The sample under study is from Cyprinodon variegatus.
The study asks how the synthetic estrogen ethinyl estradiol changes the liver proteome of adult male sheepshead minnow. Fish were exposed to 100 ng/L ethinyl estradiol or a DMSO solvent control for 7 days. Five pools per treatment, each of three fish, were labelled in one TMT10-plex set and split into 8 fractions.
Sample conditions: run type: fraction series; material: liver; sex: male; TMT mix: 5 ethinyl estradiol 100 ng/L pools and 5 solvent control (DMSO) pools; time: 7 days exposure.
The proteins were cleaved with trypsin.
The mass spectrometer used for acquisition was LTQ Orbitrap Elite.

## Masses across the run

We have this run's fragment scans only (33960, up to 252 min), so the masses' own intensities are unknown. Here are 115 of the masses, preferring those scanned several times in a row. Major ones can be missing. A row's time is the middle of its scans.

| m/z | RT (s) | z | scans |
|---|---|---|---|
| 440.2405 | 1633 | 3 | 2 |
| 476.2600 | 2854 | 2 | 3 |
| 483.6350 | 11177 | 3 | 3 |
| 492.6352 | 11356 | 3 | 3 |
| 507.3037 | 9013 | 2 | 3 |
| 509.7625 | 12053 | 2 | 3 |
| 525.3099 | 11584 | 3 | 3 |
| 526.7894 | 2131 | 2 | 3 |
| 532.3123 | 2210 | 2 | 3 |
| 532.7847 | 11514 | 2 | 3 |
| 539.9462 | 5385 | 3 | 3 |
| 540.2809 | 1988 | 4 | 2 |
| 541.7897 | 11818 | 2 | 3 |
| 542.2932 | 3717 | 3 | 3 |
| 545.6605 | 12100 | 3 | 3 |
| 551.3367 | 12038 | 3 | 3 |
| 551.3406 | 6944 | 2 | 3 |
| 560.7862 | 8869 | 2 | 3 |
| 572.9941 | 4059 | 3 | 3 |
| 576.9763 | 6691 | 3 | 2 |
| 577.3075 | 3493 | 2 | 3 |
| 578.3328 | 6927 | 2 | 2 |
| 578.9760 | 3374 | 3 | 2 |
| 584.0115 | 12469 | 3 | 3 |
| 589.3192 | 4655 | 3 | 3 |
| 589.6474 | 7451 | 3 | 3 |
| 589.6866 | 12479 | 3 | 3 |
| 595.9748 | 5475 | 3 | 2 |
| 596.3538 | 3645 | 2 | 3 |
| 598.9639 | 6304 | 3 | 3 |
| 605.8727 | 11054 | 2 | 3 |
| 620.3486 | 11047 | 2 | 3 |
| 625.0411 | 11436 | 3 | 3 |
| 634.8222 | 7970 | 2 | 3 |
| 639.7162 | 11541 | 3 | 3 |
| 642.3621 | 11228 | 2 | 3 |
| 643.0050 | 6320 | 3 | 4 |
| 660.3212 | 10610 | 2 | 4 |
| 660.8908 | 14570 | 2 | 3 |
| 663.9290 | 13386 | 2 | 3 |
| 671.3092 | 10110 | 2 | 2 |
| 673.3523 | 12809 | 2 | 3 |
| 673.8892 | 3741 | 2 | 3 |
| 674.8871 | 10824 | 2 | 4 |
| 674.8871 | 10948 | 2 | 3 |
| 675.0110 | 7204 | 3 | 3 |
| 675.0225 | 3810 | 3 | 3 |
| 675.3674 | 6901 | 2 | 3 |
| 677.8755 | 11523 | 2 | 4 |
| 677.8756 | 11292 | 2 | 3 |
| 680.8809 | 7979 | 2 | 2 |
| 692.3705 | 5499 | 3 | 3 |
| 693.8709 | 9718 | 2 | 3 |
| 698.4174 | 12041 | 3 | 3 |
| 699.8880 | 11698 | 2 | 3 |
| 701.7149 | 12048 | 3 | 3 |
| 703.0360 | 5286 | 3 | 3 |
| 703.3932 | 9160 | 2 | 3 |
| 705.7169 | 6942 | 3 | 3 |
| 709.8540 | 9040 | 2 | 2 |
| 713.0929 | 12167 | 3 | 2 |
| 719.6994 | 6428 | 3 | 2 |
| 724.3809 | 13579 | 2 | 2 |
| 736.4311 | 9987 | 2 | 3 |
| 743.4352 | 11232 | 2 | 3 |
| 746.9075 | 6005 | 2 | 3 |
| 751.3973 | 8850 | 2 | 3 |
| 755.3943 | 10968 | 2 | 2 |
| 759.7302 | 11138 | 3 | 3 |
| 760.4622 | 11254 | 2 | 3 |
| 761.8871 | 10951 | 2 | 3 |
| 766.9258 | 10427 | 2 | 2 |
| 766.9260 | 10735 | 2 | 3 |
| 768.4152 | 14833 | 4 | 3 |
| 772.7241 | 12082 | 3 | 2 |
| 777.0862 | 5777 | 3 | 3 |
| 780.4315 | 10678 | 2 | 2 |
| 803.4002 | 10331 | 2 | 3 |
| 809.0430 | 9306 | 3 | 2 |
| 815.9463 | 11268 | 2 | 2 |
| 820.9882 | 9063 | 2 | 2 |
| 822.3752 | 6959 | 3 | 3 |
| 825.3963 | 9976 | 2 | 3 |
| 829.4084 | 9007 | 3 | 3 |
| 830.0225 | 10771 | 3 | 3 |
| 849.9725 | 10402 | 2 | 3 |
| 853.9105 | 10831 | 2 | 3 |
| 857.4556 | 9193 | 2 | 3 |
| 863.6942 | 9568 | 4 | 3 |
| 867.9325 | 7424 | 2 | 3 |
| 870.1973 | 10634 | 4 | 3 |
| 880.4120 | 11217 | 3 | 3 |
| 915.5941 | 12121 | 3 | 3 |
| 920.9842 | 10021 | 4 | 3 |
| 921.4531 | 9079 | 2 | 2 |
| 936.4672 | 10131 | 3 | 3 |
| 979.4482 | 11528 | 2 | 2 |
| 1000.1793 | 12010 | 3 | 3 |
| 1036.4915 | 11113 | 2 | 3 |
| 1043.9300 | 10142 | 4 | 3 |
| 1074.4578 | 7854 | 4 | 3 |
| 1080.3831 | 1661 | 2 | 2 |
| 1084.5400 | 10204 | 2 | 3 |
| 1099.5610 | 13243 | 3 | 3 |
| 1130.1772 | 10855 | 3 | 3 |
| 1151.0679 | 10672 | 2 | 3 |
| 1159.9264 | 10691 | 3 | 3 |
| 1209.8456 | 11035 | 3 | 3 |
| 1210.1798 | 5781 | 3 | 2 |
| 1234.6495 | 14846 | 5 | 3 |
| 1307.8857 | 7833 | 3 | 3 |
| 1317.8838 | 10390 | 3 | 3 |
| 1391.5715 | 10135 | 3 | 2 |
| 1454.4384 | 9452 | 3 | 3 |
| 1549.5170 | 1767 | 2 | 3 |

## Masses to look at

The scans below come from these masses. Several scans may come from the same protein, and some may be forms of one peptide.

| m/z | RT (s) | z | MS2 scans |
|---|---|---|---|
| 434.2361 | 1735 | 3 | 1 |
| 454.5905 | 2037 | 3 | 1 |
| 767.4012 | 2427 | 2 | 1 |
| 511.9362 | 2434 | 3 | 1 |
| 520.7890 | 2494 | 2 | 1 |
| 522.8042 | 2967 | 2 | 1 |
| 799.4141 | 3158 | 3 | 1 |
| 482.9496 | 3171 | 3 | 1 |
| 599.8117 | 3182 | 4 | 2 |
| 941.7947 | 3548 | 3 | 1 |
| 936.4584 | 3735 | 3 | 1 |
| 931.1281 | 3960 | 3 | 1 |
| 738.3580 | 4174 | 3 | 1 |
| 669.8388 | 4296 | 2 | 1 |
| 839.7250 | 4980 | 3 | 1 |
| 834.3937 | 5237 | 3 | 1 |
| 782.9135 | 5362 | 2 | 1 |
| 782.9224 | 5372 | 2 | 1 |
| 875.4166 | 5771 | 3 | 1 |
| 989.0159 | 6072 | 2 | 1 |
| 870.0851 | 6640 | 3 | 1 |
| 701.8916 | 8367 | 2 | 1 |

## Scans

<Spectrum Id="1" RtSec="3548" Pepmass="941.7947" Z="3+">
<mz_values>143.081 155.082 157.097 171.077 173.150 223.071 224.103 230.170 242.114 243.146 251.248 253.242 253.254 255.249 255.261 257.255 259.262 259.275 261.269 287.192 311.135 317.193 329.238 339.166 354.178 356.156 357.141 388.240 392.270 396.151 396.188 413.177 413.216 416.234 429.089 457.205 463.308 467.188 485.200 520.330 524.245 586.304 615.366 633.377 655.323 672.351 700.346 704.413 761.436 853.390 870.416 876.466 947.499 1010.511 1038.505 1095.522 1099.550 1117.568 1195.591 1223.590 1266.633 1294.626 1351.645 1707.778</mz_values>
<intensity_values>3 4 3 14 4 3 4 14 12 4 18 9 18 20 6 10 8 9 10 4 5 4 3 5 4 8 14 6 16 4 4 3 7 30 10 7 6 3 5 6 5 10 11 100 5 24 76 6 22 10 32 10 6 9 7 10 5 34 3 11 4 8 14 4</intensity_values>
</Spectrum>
Identified fragments: none made
What it could be: not identified

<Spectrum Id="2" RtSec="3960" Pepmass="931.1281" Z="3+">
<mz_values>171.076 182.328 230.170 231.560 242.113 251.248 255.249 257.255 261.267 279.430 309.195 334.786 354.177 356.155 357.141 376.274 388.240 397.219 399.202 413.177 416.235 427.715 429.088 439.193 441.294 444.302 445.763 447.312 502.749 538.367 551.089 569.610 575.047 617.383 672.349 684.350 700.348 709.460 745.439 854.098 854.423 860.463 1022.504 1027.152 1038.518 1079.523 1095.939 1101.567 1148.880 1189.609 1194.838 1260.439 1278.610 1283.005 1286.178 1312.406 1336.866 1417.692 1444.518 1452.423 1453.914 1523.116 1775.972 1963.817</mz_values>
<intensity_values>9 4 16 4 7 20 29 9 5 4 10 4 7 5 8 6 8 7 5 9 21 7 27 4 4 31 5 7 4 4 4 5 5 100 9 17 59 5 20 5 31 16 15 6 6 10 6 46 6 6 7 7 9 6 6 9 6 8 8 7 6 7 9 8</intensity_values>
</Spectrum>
Identified fragments:
y1 +K[+229.1629] 376.274
y2 +A 447.312
y4 +P[+15.9949]G 617.383
y4²⁺ 309.195
y6 +GA 745.439
y7 +D 860.463
y10 +P[+15.9949]GA 1101.567
b2 +[+229.1629]-GE 416.235
b5 +P[+15.9949]GN 700.348
b7 +PG 854.423
b9 +PA 1022.504
b10 +G 1079.523
b12 +QA 1278.610
a2 388.240
a5 672.349
internal-P[+15.9949]G 171.076
internal-GPS 242.113
internal-PAGQ 354.177
internal-PSGN 356.155
internal-P[+15.9949]GAD 357.141
internal-P[+15.9949]GNPG 439.193
tag ion 230.170
What it could be:
- [+229.1629]-GEP[+15.9949]GNPGPAGQAGPSGNP[+15.9949]GADGAP[+15.9949]GAK[+229.1629]: 0.25
- [+229.1629]-GEPGNP[+15.9949]GPAGQAGPSGNP[+15.9949]GADGAP[+15.9949]GAK[+229.1629]: 0.15
Too few site-determining ions to place the modification firmly.
Source protein: Collagen, type I, alpha 1a (A0A3Q2CSU4), if the peptide is right

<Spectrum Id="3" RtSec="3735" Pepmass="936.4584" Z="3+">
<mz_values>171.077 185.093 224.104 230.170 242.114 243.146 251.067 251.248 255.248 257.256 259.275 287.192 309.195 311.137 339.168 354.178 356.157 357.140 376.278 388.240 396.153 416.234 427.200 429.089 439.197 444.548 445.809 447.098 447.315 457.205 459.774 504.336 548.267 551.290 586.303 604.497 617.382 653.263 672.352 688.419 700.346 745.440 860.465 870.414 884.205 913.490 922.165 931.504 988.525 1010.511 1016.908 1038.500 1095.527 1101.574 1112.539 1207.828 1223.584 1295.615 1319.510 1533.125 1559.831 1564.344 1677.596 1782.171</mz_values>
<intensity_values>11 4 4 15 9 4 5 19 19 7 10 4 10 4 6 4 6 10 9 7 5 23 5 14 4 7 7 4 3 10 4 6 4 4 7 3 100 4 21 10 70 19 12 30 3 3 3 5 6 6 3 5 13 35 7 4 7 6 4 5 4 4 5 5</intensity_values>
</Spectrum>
Identified fragments:
y1 +K[+229.1629] 376.278
y2 +A 447.315
y3 +G 504.336
y4 +P[+15.9949] 617.382
y4²⁺ 309.195
y5 +A 688.419
y6 +G 745.440
y7 +D 860.465
y8 +A 931.504
y9 +G 988.525
y10 +P[+15.9949] 1101.574
y10²⁺ 551.290
b1 +[+229.1629]-G 287.192
b2 +E 416.234
b4 +P[+15.9949]G 586.303
b5 +N 700.346
b7 +P[+15.9949]G 870.414
b9 +PA 1038.500
b10 +G 1095.527
b11 +Q 1223.584
y8-H2O 913.490
a2 388.240
a5 672.352
a9 1010.511
internal-P[+15.9949]G 171.077
internal-PS 185.093
internal-GPS-H2O 224.104
internal-GPS 242.114
internal-P[+15.9949]GPA 339.168
internal-PAGQ 354.178
internal-PSGN 356.157
internal-P[+15.9949]GAD 357.140
tag ion 230.170
What it could be:
- [+229.1629]-GEP[+15.9949]GNP[+15.9949]GPAGQAGPSGNP[+15.9949]GADGAP[+15.9949]GAK[+229.1629]: 0.75
Source protein: Collagen, type I, alpha 1a (A0A3Q2CSU4), if the peptide is right

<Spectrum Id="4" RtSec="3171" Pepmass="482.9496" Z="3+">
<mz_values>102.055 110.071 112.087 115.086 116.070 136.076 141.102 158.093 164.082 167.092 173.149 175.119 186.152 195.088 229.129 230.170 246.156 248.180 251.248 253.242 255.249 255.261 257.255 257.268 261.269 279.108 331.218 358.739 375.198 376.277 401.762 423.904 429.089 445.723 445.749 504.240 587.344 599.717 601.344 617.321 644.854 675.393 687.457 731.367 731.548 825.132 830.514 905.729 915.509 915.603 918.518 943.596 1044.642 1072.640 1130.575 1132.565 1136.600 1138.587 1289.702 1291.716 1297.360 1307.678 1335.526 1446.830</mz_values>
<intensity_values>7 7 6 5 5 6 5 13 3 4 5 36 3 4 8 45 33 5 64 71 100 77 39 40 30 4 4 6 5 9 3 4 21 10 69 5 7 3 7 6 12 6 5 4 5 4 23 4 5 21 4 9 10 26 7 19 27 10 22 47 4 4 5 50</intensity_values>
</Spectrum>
Identified fragments:
y1 +R 175.119
y2 +A 246.156
y3 +E 375.198
y4 +E 504.240
y5 +L 617.321
y6 +N 731.367
b2²⁺ +[+229.1629]-EK[+229.1629] 358.739
b3 +N 830.514
b4 +L 943.596
b5 +E 1072.640
b6²⁺ +E 601.344
y1-NH3 158.093
y2-NH3 229.129
a1 331.218
a4 915.603
a5 1044.642
prec 1446.830
imm E 102.055
imm R-NH3 112.087
tag ion 230.170
What it could be:
- [+229.1629]-EK[+229.1629]NLEEAR: 0.99
Source protein: Asparagine--tRNA ligase, cytoplasmic (A0A3Q2CLR7)

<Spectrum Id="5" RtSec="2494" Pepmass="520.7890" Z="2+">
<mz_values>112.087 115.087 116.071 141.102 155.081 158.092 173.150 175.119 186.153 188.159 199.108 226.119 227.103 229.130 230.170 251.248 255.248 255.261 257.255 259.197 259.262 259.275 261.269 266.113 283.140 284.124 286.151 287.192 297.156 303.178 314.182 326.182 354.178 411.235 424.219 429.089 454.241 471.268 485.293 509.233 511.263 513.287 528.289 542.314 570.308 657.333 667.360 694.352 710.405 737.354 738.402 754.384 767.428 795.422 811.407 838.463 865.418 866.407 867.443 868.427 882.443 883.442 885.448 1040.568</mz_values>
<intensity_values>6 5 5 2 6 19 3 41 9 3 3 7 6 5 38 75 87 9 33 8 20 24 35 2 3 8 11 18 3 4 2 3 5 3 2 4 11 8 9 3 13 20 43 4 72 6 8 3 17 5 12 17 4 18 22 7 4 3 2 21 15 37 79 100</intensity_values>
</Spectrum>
Identified fragments:
y1 +R 175.119
y3 +GA 303.178
y5 +PA 471.268
y6 +G 528.289
y7 +E 657.333
y8 +P 754.384
b1 +[+229.1629]-G 287.192
b3 +PE 513.287
b4 +G 570.308
b5 +P 667.360
b6 +A 738.402
b7 +G 795.422
y1-NH3 158.092
y2-NH3 229.130
y3-NH3 286.151
y5-NH3 454.241
y6-NH3 511.263
y8-NH3 737.354
a1 259.197
a3 485.293
a4 542.314
a6 710.405
a7 767.428
prec 1040.568
internal-GPA 226.119
internal-PEG-H2O 266.113
internal-GPAG 283.140
internal-PEG 284.124
internal-PAGA 297.156
internal-PEGPAG 509.233
imm R-NH3 112.087
tag ion 230.170
What it could be:
- [+229.1629]-GPEGPAGAR: 0.99
Source protein: Collagen, type I, alpha 1a (A0A3Q2CSU4)

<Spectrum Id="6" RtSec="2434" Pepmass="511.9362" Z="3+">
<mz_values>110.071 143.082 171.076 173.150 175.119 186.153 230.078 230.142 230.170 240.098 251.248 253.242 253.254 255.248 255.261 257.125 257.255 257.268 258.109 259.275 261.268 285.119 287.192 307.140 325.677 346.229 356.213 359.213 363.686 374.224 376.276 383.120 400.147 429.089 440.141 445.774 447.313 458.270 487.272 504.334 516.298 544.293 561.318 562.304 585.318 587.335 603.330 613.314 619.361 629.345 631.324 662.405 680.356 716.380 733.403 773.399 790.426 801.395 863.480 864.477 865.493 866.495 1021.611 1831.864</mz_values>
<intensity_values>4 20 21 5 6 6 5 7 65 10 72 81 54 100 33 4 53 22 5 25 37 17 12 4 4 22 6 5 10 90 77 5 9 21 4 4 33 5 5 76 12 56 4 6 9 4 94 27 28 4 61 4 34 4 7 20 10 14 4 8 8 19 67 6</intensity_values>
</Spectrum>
Identified fragments:
y1 +K[+229.1629] 376.276
y2 +A 447.313
y3 +G 504.334
y4 +D 619.361
y5 +N 733.403
y6 +G 790.426
b1 +[+229.1629]-G 287.192
b2 +S 374.224
b3 +P[+15.9949] 487.272
b4 +G 544.293
b5 +S 631.324
b7 +P[+15.9949]G 801.395
y5-NH3 716.380
y6-NH3 773.399
b2-H2O 356.213
b5-H2O 613.314
a2 346.229
a4 516.298
a5 603.330
internal-SP[+15.9949]G-H2O 240.098
internal-SP[+15.9949]G 258.109
internal-P[+15.9949]GN 285.119
internal-P[+15.9949]GND 400.147
tag ion 230.170
What it could be:
- [+229.1629]-GSP[+15.9949]GSP[+15.9949]GNDGAK[+229.1629]: 0.90
Source protein: Collagen, type I, alpha 1a (A0A3Q2CSU4)

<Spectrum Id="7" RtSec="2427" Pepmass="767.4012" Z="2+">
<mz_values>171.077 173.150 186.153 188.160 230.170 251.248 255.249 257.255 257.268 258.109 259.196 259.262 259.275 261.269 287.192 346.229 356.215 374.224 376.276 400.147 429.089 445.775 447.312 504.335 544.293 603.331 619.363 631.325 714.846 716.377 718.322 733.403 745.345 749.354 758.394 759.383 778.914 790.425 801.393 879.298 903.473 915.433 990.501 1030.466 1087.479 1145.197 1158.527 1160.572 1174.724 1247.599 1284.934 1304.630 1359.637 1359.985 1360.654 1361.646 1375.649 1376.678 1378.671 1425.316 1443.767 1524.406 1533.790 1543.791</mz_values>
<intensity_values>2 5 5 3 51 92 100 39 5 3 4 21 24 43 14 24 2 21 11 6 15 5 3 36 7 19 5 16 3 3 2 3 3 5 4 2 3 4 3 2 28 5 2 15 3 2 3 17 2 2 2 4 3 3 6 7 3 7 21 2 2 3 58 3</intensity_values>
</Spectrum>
The same neutral mass as scan 6, in a different charge state and at about the same time. Shared peaks include that scan's b5, b7, y1, y2, y3, y4, y5 and y6.
Identified fragments:
y1 +K[+229.1629] 376.276
y2 +A 447.312
y3 +G 504.335
y4 +D 619.363
y5 +N 733.403
y6 +G 790.425
y7 +P[+15.9949] 903.473
y8 +S 990.501
y10 +P[+15.9949]G 1160.572
y11 +S 1247.599
b1 +[+229.1629]-G 287.192
b2 +S 374.224
b4 +P[+15.9949]G 544.293
b5 +S 631.325
b7 +P[+15.9949]G 801.393
b8 +N 915.433
b9 +D 1030.466
b10 +G 1087.479
b11 +A 1158.527
y5-NH3 716.377
b2-H2O 356.215
a1 259.196
a2 346.229
a5 603.331
prec-H2O²⁺ 758.394
prec 1533.790
internal-SP[+15.9949]G 258.109
internal-P[+15.9949]GND 400.147
tag ion 230.170
What it could be:
- [+229.1629]-GSP[+15.9949]GSP[+15.9949]GNDGAK[+229.1629]: 0.75
Source protein: Collagen, type I, alpha 1a (A0A3Q2CSU4), if the peptide is right

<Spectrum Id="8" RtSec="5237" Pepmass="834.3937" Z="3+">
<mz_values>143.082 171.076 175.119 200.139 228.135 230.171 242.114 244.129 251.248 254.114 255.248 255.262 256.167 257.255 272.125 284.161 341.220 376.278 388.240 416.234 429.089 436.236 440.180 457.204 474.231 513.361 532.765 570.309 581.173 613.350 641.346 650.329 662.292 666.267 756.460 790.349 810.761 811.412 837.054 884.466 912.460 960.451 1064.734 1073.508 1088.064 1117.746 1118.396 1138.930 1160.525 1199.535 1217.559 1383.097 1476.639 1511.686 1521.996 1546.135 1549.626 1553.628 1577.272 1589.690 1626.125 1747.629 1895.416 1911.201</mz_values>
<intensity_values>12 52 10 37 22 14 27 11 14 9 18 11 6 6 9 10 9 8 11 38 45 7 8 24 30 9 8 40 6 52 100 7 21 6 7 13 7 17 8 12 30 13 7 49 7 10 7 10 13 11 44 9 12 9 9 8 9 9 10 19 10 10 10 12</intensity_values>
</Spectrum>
Identified fragments:
y1 +R 175.119
y4 +P[+15.9949]GE 474.231
y6 +GM 662.292
y7 +Q 790.349
y9 +GL 960.451
y10 +P[+15.9949] 1073.508
y11 +S 1160.525
y12 +G 1217.559
y15 +GAM 1476.639
y16 +P[+15.9949] 1589.690
b2 +[+229.1629]-GE 416.234
b4 +PG 570.309
b5 +A 641.346
b7 +P[+15.9949]G 811.412
b8 +T 912.460
y4-NH3 457.204
y12-H2O 1199.535
a2 388.240
a5 613.350
a8 884.466
internal-P[+15.9949]G-CO 143.082
internal-P[+15.9949]G 171.076
internal-GAP[+15.9949] 242.114
internal-P[+15.9949]GT-H2O 254.114
internal-P[+15.9949]GT 272.125
internal-P[+15.9949]GL 284.161
tag ion 230.171
What it could be:
- [+229.1629]-GEPGAP[+15.9949]GTP[+15.9949]GAMGSP[+15.9949]GLQGMP[+15.9949]GER: 0.70
Source protein: Collagen, type I, alpha 1a (A0A3Q2CSU4), if the peptide is right

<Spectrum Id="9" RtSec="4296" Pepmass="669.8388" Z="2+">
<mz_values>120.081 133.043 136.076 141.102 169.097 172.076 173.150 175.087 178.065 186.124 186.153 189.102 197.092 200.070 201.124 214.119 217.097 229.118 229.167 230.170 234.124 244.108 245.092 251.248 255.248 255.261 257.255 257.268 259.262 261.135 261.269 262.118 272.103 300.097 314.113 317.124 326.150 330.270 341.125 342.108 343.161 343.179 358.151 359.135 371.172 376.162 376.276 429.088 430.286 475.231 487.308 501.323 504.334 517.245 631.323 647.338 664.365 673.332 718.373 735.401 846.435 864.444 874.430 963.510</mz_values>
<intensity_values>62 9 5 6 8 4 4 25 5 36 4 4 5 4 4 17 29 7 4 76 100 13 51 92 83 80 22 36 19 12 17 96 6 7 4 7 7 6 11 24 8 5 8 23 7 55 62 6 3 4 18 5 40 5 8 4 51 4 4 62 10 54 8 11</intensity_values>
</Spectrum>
Identified fragments:
y1 +K[+229.1629] 376.276
y2 +Q 504.334
y3 +C[+57.0215] 664.365
y4 +A 735.401
y5 +E 864.444
y6 +V 963.510
b2 +NF 262.118
b3 +N 376.162
b4 +V 475.231
y2-NH3 487.308
y3-NH3 647.338
y4-NH3 718.373
y5-H2O 846.435
b2-H2O 244.108
b2-NH3 245.092
b3-H2O 358.151
b3-NH3 359.135
a2 234.124
internal-NV-CO 186.124
internal-VE-CO 201.124
internal-NV 214.119
internal-VE 229.118
internal-NVE 343.161
imm F 120.081
imm C(cam) 133.043
tag ion 230.170
What it could be:
- NFNVEAC[+57.0215]QK[+229.1629]: 0.99
Source protein: Cytochrome P450 4V2 (A0A3Q2E6G6)

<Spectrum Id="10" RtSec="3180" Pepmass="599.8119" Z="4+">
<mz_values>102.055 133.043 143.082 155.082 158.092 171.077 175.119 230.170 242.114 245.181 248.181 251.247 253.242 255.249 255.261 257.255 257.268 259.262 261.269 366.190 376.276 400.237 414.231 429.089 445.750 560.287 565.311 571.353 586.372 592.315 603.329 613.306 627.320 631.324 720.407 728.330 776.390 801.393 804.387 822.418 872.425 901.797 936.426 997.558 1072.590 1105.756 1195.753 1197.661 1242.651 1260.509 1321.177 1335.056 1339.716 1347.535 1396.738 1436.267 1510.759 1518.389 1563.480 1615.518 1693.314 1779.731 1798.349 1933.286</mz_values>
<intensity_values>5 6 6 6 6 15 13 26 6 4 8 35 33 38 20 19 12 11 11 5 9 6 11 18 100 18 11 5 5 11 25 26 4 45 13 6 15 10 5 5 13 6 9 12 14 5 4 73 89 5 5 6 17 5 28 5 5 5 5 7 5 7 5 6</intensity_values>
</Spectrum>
Identified fragments:
y1 +R 175.119
y8 1072.590
y9²⁺ +G 565.311
y10 +P[+15.9949] 1242.651
y11 +P 1339.716
y12 +G 1396.738
b4 560.287
b5 +A 631.324
b7 +P[+15.9949]G 801.393
b8 +A 872.425
y1-NH3 158.092
a5 603.329
internal-GAP[+15.9949] 242.114
imm E 102.055
tag ion 230.170
What it could be:
- [+229.1629]-GESGAP[+15.9949]GAQGPP[+15.9949]GPAGEEGK[+229.1629]R: 0.70
Source protein: Collagen, type I, alpha 1a (A0A3Q2CSU4), if the peptide is right

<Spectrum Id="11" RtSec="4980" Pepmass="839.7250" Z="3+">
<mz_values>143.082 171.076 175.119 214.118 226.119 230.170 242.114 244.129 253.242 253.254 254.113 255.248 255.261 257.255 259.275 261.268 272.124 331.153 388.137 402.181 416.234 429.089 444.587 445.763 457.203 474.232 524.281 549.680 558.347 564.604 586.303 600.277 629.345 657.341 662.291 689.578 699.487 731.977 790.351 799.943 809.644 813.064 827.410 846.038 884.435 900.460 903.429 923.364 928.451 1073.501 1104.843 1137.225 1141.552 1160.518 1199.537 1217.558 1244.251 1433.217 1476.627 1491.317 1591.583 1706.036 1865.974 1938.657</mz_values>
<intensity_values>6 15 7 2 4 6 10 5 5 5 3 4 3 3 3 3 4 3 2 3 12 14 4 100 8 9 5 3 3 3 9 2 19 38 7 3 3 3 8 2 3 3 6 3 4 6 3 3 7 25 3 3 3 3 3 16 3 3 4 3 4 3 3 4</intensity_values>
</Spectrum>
Identified fragments:
y1 +R 175.119
y4 +P[+15.9949]GE 474.232
y6 +GM 662.291
y7 +Q 790.351
y8 +L 903.429
y10 +P[+15.9949]G 1073.501
y12 +GS 1217.558
b2 +[+229.1629]-GE 416.234
b4 +P[+15.9949]G 586.303
b5 +A 657.341
b7 +P[+15.9949]G 827.410
b8 +T 928.451
y4-NH3 457.203
y12-H2O 1199.537
y12-H2O²⁺ 600.277
a5 629.345
a8 900.460
internal-P[+15.9949]GA 242.114
internal-P[+15.9949]GT-H2O 254.113
internal-P[+15.9949]GT 272.124
tag ion 230.170
What it could be:
- [+229.1629]-GEP[+15.9949]GAP[+15.9949]GTP[+15.9949]GAMGSP[+15.9949]GLQGMP[+15.9949]GER: 0.65
- [+229.1629]-GEP[+15.9949]GAP[+15.9949]GTPGAM[+15.9949]GSP[+15.9949]GLQGMP[+15.9949]GER: 0.05
Too few site-determining ions to place the modification firmly.
Source protein: Collagen, type I, alpha 1a (A0A3Q2CSU4), if the peptide is right

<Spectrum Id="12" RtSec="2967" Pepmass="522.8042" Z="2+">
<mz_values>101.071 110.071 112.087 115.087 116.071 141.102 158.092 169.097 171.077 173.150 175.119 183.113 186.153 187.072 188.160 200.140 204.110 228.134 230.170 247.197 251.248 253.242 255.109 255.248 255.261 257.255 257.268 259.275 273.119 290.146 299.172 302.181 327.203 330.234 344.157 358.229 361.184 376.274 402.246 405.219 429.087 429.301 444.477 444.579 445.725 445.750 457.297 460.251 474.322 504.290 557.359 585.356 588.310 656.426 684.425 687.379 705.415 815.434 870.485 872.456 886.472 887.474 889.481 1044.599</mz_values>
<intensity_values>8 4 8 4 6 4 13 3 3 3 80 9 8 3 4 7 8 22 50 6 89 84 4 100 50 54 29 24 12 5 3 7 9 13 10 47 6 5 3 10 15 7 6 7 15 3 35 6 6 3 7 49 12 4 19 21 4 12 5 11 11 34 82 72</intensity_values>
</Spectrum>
Identified fragments:
y1 +R 175.119
y2 +D 290.146
y3 +A 361.184
y4 +V 460.251
y5 +Q 588.310
y6 +V 687.379
b1 +[+229.1629]-Q 358.229
b2 +V 457.297
b3 +Q 585.356
b4 +V 684.425
b6 +AD 870.485
y1-NH3 158.092
y2-NH3 273.119
y3-NH3 344.157
a1 330.234
a2 429.301
a3 557.359
a4 656.426
prec 1044.599
internal-QVA 299.172
internal-VQV 327.203
imm Q 101.071
imm R-NH3 112.087
tag ion 230.170
What it could be:
- [+229.1629]-QVQVADR: 0.95
Source protein: Uncharacterized protein (A0A3Q2DC51)

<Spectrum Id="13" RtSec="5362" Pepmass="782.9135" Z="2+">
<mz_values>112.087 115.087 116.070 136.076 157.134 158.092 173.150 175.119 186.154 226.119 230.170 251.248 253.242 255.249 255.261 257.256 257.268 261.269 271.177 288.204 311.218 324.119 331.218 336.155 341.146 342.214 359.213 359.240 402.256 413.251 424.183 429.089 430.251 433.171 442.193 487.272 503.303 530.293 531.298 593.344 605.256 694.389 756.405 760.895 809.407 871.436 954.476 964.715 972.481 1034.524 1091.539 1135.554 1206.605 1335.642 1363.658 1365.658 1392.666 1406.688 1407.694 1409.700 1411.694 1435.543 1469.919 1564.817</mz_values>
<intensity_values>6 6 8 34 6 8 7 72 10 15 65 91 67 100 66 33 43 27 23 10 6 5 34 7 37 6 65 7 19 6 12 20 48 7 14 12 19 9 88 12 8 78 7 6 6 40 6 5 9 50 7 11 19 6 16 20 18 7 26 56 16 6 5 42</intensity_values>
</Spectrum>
Identified fragments:
y1 +R 175.119
y2 +L 288.204
y3 +A 359.240
y5 +YA 593.344
y6 +T 694.389
y7 +D 809.407
y9 +PQ 1034.524
b1 +[+229.1629]-E 359.213
b2 +A 430.251
b3 +T 531.298
b5 +PQ 756.405
b6 +D 871.436
b7 +T 972.481
b8 +Y 1135.554
y1-NH3 158.092
y2-NH3 271.177
y3-NH3 342.214
y4-NH3 413.251
b7-H2O 954.476
a1 331.218
a2 402.256
a3 503.303
prec 1564.817
internal-PQ 226.119
internal-TYA 336.155
internal-PQD 341.146
internal-TPQD 442.193
internal-PQDTY 605.256
imm R-NH3 112.087
imm Y 136.076
tag ion 230.170
What it could be:
- [+229.1629]-EATPQDTYAALR: 0.99
Source protein: Acyl-CoA dehydrogenase family member 11-like (A0A3Q2CU91)

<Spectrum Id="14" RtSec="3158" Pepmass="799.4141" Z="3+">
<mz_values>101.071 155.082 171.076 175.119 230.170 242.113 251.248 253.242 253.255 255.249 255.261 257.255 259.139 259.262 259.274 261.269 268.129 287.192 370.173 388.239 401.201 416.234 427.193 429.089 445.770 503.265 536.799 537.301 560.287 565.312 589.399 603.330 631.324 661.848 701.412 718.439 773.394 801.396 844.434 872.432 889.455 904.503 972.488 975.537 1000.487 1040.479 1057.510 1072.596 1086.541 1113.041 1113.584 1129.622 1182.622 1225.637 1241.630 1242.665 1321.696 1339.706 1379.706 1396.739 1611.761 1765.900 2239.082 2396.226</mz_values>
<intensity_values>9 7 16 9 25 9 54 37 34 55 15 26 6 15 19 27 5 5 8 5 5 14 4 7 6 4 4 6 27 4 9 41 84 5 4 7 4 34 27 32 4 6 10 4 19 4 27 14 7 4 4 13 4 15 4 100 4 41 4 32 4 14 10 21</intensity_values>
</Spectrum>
Identified fragments:
y1 +R 175.119
y3 +GK[+229.1629] 589.399
y4 +E 718.439
y6 +GE 904.503
y7 +A 975.537
y8 +P 1072.596
y8²⁺ 536.799
y9 +G 1129.622
y9²⁺ 565.312
y10 +P[+15.9949] 1242.665
y11 +P 1339.706
y12 +G 1396.739
y16 1765.900
b1 +[+229.1629]-G 287.192
b2 +E 416.234
b3 +S 503.265
b4 +G 560.287
b5 +A 631.324
b7 +P[+15.9949]G 801.396
b8 +A 872.432
b9 +Q 1000.487
b10 +G 1057.510
y4-NH3 701.412
y10-NH3 1225.637
y11-H2O 1321.696
y11-NH3²⁺ 661.848
y12-NH3 1379.706
b10-NH3 1040.479
a2 388.239
a5 603.330
a7 773.394
a8 844.434
a9 972.488
prec 2396.226
internal-GP 155.082
internal-P[+15.9949]G 171.076
internal-GAP[+15.9949] 242.113
internal-GPP[+15.9949] 268.129
internal-P[+15.9949]GAQ 370.173
internal-P[+15.9949]GAQG 427.193
imm Q 101.071
tag ion 230.170
What it could be:
- [+229.1629]-GESGAP[+15.9949]GAQGPP[+15.9949]GPAGEEGK[+229.1629]R: 0.75
Source protein: Collagen, type I, alpha 1a (A0A3Q2CSU4), if the peptide is right

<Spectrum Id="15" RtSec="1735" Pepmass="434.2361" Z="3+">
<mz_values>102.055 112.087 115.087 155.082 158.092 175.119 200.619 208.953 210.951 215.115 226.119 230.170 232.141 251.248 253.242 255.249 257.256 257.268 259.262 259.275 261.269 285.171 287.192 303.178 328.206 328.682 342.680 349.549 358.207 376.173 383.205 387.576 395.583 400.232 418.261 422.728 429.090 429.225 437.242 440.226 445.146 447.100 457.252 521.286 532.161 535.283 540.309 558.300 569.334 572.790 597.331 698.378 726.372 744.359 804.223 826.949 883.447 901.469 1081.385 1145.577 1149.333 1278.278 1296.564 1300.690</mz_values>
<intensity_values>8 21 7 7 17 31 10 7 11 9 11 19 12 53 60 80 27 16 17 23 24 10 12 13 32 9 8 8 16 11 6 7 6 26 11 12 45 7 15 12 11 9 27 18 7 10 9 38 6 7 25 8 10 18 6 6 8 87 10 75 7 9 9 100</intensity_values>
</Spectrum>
Identified fragments:
y1 +R 175.119
y2 +G 232.141
y3 +A 303.178
y4 +P 400.232
y4²⁺ 200.619
y5 +G 457.252
y6 +T 558.300
y8 +GE 744.359
b1 +[+229.1629]-G 287.192
b6²⁺ 422.728
b7 +G 901.469
b9²⁺ +PA 535.283
y1-NH3 158.092
y2-NH3 215.115
y4-NH3 383.205
y5-NH3 440.226
b3-NH3 540.309
b4-NH3 597.331
b5-NH3 726.372
prec 1300.690
internal-GPA 226.119
imm E 102.055
imm R-NH3 112.087
tag ion 230.170
What it could be:
- [+229.1629]-GNRGETGPAGR: 0.99
Source protein: Collagen, type I, alpha 1a (A0A3Q2CSU4)

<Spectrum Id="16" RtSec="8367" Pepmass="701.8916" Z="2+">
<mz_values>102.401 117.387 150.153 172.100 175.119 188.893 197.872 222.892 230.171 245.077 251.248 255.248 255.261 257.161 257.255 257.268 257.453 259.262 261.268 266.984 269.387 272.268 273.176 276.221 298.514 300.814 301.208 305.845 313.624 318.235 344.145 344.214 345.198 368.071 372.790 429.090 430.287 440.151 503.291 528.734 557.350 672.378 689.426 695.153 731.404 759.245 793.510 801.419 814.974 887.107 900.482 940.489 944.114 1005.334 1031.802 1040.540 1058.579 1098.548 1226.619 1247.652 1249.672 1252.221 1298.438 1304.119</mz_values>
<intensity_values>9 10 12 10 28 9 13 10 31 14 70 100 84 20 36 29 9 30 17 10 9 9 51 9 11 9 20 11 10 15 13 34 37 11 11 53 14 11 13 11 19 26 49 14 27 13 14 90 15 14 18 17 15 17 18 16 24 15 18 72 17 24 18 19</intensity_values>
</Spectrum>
Identified fragments:
y1 +R 175.119
y5 503.291
y7 +EV 731.404
y10 +LVD 1058.579
b1 +[+229.1629]-D 345.198
b3 +LV 557.350
b4 +D 672.378
b5 +E 801.419
b6 +V 900.482
y2-NH3 257.161
b8-H2O 1040.540
a2 430.287
internal-VDE 344.145
tag ion 230.171
What it could be:
- [+229.1629]-DLVDEVASAVR: 0.99
Source protein: alpha-L-fucosidase (A0A3Q2CRW9)

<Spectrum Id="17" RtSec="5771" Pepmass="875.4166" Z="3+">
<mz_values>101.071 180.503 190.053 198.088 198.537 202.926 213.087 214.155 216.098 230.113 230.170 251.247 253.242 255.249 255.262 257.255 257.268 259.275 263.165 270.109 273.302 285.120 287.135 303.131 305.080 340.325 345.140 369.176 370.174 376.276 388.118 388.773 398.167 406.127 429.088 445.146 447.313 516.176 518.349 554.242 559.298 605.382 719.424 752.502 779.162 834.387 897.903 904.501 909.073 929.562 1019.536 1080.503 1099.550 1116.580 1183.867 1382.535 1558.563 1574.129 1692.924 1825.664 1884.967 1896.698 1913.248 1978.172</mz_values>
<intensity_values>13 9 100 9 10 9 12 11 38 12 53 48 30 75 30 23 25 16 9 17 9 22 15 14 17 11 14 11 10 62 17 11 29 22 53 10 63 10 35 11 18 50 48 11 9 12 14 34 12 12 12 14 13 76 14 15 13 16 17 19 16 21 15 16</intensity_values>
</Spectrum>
Identified fragments:
y1 +K[+229.1629] 376.276
y2 +A 447.313
y3 +A 518.349
y4 +S 605.382
y5 +N 719.424
y7 +GQ 904.501
y8 +D 1019.536
y9 +P 1116.580
b1 +[+42.0106]-M[+15.9949] 190.053
b2 +D 305.080
b3 +T 406.127
y9-NH3 1099.550
b3-H2O 388.118
b4-H2O 516.176
internal-SAA 230.113
internal-PDG 270.109
internal-QSS-H2O 285.120
internal-QSS 303.131
internal-DTQ 345.140
internal-PDGQ 398.167
imm Q 101.071
tag ion 230.170
What it could be:
- [+42.0106]-M[+15.9949]DTQSSQISSSQGLPDGQNSAAK[+229.1629]: 0.99
Source protein: Reticulon (A0A3Q2D1H2)

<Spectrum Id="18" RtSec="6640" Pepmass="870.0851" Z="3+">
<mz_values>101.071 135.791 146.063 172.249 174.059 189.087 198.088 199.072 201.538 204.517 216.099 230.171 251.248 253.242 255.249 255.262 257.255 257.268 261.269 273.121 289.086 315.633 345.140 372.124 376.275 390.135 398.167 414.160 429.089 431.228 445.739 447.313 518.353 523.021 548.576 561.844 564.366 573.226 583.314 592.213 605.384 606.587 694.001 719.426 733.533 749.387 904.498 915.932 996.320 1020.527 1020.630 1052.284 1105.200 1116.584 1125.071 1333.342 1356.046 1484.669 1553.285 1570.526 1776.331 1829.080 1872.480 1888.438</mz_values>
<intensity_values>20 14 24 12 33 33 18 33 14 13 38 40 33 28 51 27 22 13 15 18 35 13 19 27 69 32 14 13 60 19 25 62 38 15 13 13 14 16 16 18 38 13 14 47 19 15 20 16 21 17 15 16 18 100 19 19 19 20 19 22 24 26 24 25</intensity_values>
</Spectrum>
Against scan 17, this peptide measures about 15.99 Da lighter. Recurring here: scan 17's y1, y2, y3, y4, y5, y7 and y9. Shifted by that mass: scan 17's b1 to 174.059, b2 to 289.086, b3 to 390.135.
Identified fragments:
y1 +K[+229.1629] 376.275
y2 +A 447.313
y3 +A 518.353
y4 +S 605.384
y5 +N 719.426
y7 +GQ 904.498
y9 +PD 1116.584
b1 +[+42.0106]-M 174.059
b2 +D 289.086
b3 +T 390.135
b3-H2O 372.124
a1 146.063
internal-SQG 273.121
internal-DTQ 345.140
internal-PDGQ 398.167
imm Q 101.071
tag ion 230.171
What it could be:
- [+42.0106]-MDTQSSQISSSQGLPDGQNSAAK[+229.1629]: 0.90
Source protein: Reticulon (A0A3Q2D1H2)

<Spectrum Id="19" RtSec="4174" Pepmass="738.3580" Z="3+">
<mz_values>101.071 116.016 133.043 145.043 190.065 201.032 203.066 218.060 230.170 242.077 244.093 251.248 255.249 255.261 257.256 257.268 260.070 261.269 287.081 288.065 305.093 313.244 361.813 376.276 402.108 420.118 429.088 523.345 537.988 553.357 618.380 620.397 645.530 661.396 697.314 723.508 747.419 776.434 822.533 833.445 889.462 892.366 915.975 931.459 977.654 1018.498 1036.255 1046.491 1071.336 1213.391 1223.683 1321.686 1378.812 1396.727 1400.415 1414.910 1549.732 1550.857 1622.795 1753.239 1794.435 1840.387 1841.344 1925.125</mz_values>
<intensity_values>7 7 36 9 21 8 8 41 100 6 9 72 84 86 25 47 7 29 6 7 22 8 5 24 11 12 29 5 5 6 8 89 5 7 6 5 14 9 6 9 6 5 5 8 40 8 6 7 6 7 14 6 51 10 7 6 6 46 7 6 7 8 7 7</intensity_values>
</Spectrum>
Identified fragments:
y1 +K[+229.1629] 376.276
y2 +F 523.345
y3 +P 620.397
y4 +K[+229.1629] 977.654
y5²⁺ +Q 553.357
y7²⁺ +SE 661.396
y8 +G 1378.812
y9²⁺ +D 747.419
y10 +G 1550.857
y11²⁺ +D 833.445
b2 +C[+57.0215]G 218.060
b3 +S 305.093
b4 +D 420.118
y15-NH3²⁺ 1018.498
b3-H2O 287.081
b4-H2O 402.108
a1 133.043
a2 190.065
imm Q 101.071
tag ion 230.170
What it could be:
- C[+57.0215]GSDQDGDGSEQK[+229.1629]PFK[+229.1629]: 0.99
Source protein: Asparagine--tRNA ligase, cytoplasmic (A0A3Q2CLR7)

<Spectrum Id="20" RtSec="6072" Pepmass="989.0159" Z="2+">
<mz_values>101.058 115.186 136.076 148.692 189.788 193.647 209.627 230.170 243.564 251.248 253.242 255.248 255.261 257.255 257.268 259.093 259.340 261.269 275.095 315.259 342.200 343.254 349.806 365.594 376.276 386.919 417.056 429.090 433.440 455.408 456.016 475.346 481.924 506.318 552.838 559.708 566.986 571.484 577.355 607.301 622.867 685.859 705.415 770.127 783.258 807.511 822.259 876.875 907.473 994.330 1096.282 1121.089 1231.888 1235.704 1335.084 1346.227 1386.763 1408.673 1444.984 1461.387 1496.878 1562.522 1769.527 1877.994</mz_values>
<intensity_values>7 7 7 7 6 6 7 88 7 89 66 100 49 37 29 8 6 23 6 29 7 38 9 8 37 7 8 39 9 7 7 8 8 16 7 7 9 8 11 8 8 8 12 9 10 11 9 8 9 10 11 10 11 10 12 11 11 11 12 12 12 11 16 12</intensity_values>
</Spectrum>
Identified fragments:
y1 +K[+229.1629] 376.276
y2 +V 475.346
b1 +[+229.1629]-I 343.254
b2 +Y 506.318
b3 +A 577.355
b4 +Q 705.415
b6 +SD 907.473
a1 315.259
imm Y 136.076
tag ion 230.170
What it could be:
- [+229.1629]-IYAQSDSESEYVK[+229.1629]: 0.99
Source protein: Cytochrome P450 4V2 (A0A3Q2E6G6)

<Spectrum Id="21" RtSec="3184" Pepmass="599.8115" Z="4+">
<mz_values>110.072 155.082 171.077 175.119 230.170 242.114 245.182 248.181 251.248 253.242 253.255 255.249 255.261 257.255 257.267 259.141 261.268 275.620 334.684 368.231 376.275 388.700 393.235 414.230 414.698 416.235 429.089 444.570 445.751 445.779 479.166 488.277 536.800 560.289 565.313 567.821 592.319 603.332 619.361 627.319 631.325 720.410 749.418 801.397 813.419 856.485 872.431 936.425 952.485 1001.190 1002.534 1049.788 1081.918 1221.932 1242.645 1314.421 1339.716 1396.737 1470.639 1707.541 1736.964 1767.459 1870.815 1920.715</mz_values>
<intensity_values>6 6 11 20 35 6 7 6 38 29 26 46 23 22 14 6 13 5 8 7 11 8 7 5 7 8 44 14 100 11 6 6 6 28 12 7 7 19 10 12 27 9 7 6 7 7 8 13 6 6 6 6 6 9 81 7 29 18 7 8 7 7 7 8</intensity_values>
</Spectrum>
Identified fragments:
y1 +R 175.119
y7²⁺ 488.277
y8²⁺ +P 536.800
y9²⁺ +G 565.313
y11 +PP[+15.9949] 1339.716
y12 +G 1396.737
b2 +[+229.1629]-GE 416.235
b4 +SG 560.289
b5 +A 631.325
b7 +P[+15.9949]G 801.397
b8 +A 872.431
a5 603.332
internal-GAP[+15.9949] 242.114
tag ion 230.170
What it could be:
- [+229.1629]-GESGAP[+15.9949]GAQGPP[+15.9949]GPAGEEGK[+229.1629]R: 0.70
Source protein: Collagen, type I, alpha 1a (A0A3Q2CSU4), if the peptide is right

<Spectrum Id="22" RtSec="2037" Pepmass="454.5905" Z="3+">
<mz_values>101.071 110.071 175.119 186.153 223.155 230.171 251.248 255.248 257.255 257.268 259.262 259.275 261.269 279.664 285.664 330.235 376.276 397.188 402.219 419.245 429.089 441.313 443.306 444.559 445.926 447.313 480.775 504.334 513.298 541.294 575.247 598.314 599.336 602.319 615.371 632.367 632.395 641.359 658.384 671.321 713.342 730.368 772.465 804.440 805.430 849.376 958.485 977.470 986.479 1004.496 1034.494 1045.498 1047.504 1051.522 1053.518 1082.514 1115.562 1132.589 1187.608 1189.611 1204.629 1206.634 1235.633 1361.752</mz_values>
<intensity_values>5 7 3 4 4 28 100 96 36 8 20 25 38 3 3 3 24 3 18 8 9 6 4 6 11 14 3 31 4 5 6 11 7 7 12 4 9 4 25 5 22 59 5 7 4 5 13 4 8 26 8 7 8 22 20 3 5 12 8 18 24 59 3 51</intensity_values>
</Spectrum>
Identified fragments:
y1 +K[+229.1629] 376.276
y2 +A 447.313
y3 +G 504.334
y4 +Q 632.395
y6 +GD 804.440
y7²⁺ +R 480.775
b2 +[+229.1629]-GD 402.219
b3²⁺ +R 279.664
b5 +GD 730.368
b8 +QGA 986.479
y4-NH3 615.371
b3-NH3 541.294
b4-NH3 598.314
b5-NH3 713.342
a8 958.485
prec 1361.752
imm Q 101.071
tag ion 230.171
What it could be:
- [+229.1629]-GDRGDQGAK[+229.1629]: 0.99
Source protein: Collagen, type I, alpha 1a (A0A3Q2CSU4)

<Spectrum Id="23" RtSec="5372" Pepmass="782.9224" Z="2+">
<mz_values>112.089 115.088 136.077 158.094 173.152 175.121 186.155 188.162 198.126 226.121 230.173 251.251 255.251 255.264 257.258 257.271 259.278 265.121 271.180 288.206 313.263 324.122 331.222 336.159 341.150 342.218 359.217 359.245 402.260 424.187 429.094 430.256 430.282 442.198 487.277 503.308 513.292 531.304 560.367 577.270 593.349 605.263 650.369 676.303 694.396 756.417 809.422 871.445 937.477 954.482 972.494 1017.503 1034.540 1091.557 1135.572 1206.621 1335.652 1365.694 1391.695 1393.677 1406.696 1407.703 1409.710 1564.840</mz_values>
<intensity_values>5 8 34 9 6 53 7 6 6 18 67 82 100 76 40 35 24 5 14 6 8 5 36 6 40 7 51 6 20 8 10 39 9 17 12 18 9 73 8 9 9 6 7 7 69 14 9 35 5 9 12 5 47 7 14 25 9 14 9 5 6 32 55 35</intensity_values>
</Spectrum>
The same precursor as scan 13 and at about the same time. Shared peaks include scan 13's b7, y1, y2, y3, y5, y6, y7 and y9.
Identified fragments:
y1 +R 175.121
y2 +L 288.206
y3 +A 359.245
y4 +A 430.282
y5 +Y 593.349
y6 +T 694.396
y7 +D 809.422
y8 +Q 937.477
y9 +P 1034.540
y11 +AT 1206.621
b1 +[+229.1629]-E 359.217
b2 +A 430.256
b3 +T 531.304
b5 +PQ 756.417
b6 +D 871.445
b7 +T 972.494
y1-NH3 158.094
y2-NH3 271.180
y3-NH3 342.218
y9-NH3 1017.503
b3-H2O 513.292
b7-H2O 954.482
a1 331.222
a2 402.260
a3 503.308
prec 1564.840
internal-PQ-CO 198.126
internal-PQ 226.121
internal-TY 265.121
internal-TYA 336.159
internal-PQD 341.150
internal-TPQD 442.198
internal-PQDTY 605.263
internal-PQDTYA 676.303
imm R-NH3 112.089
imm Y 136.077
tag ion 230.173
What it could be:
- [+229.1629]-EATPQDTYAALR: 0.90
Source protein: Acyl-CoA dehydrogenase family member 11-like (A0A3Q2CU91)

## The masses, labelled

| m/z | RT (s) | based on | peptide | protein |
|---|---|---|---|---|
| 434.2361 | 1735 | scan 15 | [+229.1629]-GNRGETGPAGR | Collagen, type I, alpha 1a (A0A3Q2CSU4) |
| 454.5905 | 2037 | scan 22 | [+229.1629]-GDRGDQGAK[+229.1629] | Collagen, type I, alpha 1a (A0A3Q2CSU4) |
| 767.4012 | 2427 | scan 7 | [+229.1629]-GSP[+15.9949]GSP[+15.9949]GNDGAK[+229.1629] (uncertain) | Collagen, type I, alpha 1a (A0A3Q2CSU4), if the peptide is right |
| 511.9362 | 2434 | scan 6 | [+229.1629]-GSP[+15.9949]GSP[+15.9949]GNDGAK[+229.1629] | Collagen, type I, alpha 1a (A0A3Q2CSU4) |
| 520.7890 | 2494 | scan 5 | [+229.1629]-GPEGPAGAR | Collagen, type I, alpha 1a (A0A3Q2CSU4) |
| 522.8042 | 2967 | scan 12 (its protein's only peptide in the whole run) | [+229.1629]-QVQVADR | Uncharacterized protein (A0A3Q2DC51) (rests on one peptide) |
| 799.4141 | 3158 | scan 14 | [+229.1629]-GESGAP[+15.9949]GAQGPP[+15.9949]GPAGEEGK[+229.1629]R (uncertain) | Collagen, type I, alpha 1a (A0A3Q2CSU4), if the peptide is right |
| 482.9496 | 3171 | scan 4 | [+229.1629]-EK[+229.1629]NLEEAR | Asparagine--tRNA ligase, cytoplasmic (A0A3Q2CLR7) |
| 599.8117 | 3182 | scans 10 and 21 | [+229.1629]-GESGAP[+15.9949]GAQGPP[+15.9949]GPAGEEGK[+229.1629]R (uncertain) | Collagen, type I, alpha 1a (A0A3Q2CSU4), if the peptide is right |
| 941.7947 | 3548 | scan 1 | unlabelled | - |
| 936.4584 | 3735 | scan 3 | [+229.1629]-GEP[+15.9949]GNP[+15.9949]GPAGQAGPSGNP[+15.9949]GADGAP[+15.9949]GAK[+229.1629] (uncertain) | Collagen, type I, alpha 1a (A0A3Q2CSU4), if the peptide is right |
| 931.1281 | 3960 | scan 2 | [+229.1629]-GEP[+15.9949]GNPGPAGQAGPSGNP[+15.9949]GADGAP[+15.9949]GAK[+229.1629] (only a guess) | Collagen, type I, alpha 1a (A0A3Q2CSU4), if the peptide is right |
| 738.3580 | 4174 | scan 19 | C[+57.0215]GSDQDGDGSEQK[+229.1629]PFK[+229.1629] | Asparagine--tRNA ligase, cytoplasmic (A0A3Q2CLR7) |
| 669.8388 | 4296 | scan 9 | NFNVEAC[+57.0215]QK[+229.1629] | Cytochrome P450 4V2 (A0A3Q2E6G6) |
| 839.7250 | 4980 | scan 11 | [+229.1629]-GEP[+15.9949]GAP[+15.9949]GTP[+15.9949]GAMGSP[+15.9949]GLQGMP[+15.9949]GER (uncertain) | Collagen, type I, alpha 1a (A0A3Q2CSU4), if the peptide is right |
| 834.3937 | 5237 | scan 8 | [+229.1629]-GEPGAP[+15.9949]GTP[+15.9949]GAMGSP[+15.9949]GLQGMP[+15.9949]GER (uncertain) | Collagen, type I, alpha 1a (A0A3Q2CSU4), if the peptide is right |
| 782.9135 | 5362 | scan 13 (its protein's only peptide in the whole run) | [+229.1629]-EATPQDTYAALR | Acyl-CoA dehydrogenase family member 11-like (A0A3Q2CU91) (rests on one peptide) |
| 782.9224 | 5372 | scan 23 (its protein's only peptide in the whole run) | [+229.1629]-EATPQDTYAALR | Acyl-CoA dehydrogenase family member 11-like (A0A3Q2CU91) (rests on one peptide) |
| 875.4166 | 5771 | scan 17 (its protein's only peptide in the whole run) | [+42.0106]-M[+15.9949]DTQSSQISSSQGLPDGQNSAAK[+229.1629] | Reticulon (A0A3Q2D1H2) (rests on one peptide) |
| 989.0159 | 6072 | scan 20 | [+229.1629]-IYAQSDSESEYVK[+229.1629] | Cytochrome P450 4V2 (A0A3Q2E6G6) |
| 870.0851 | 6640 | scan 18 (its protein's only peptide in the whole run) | [+42.0106]-MDTQSSQISSSQGLPDGQNSAAK[+229.1629] | Reticulon (A0A3Q2D1H2) (rests on one peptide) |
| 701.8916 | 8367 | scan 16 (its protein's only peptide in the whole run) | [+229.1629]-DLVDEVASAVR | alpha-L-fucosidase (A0A3Q2CRW9) (rests on one peptide) |

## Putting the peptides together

- Scans 4 and 19: 2 peptides of Asparagine--tRNA ligase, cytoplasmic (A0A3Q2CLR7). These scans cover residues 23-38 and 103-110 of its 559 residues.
- Scans 5, 6, 15 and 22: 4 peptides of Collagen, type I, alpha 1a (A0A3Q2CSU4). These scans cover residues 346-354, 682-693, 727-735 and 892-902 of its 1445 residues. Scans 2, 3, 7, 8, 10, 11, 14 and 21 may belong here too.
- Scans 9 and 20: 2 peptides of Cytochrome P450 4V2 (A0A3Q2E6G6). These scans cover residues 202-214 and 476-484 of its 514 residues.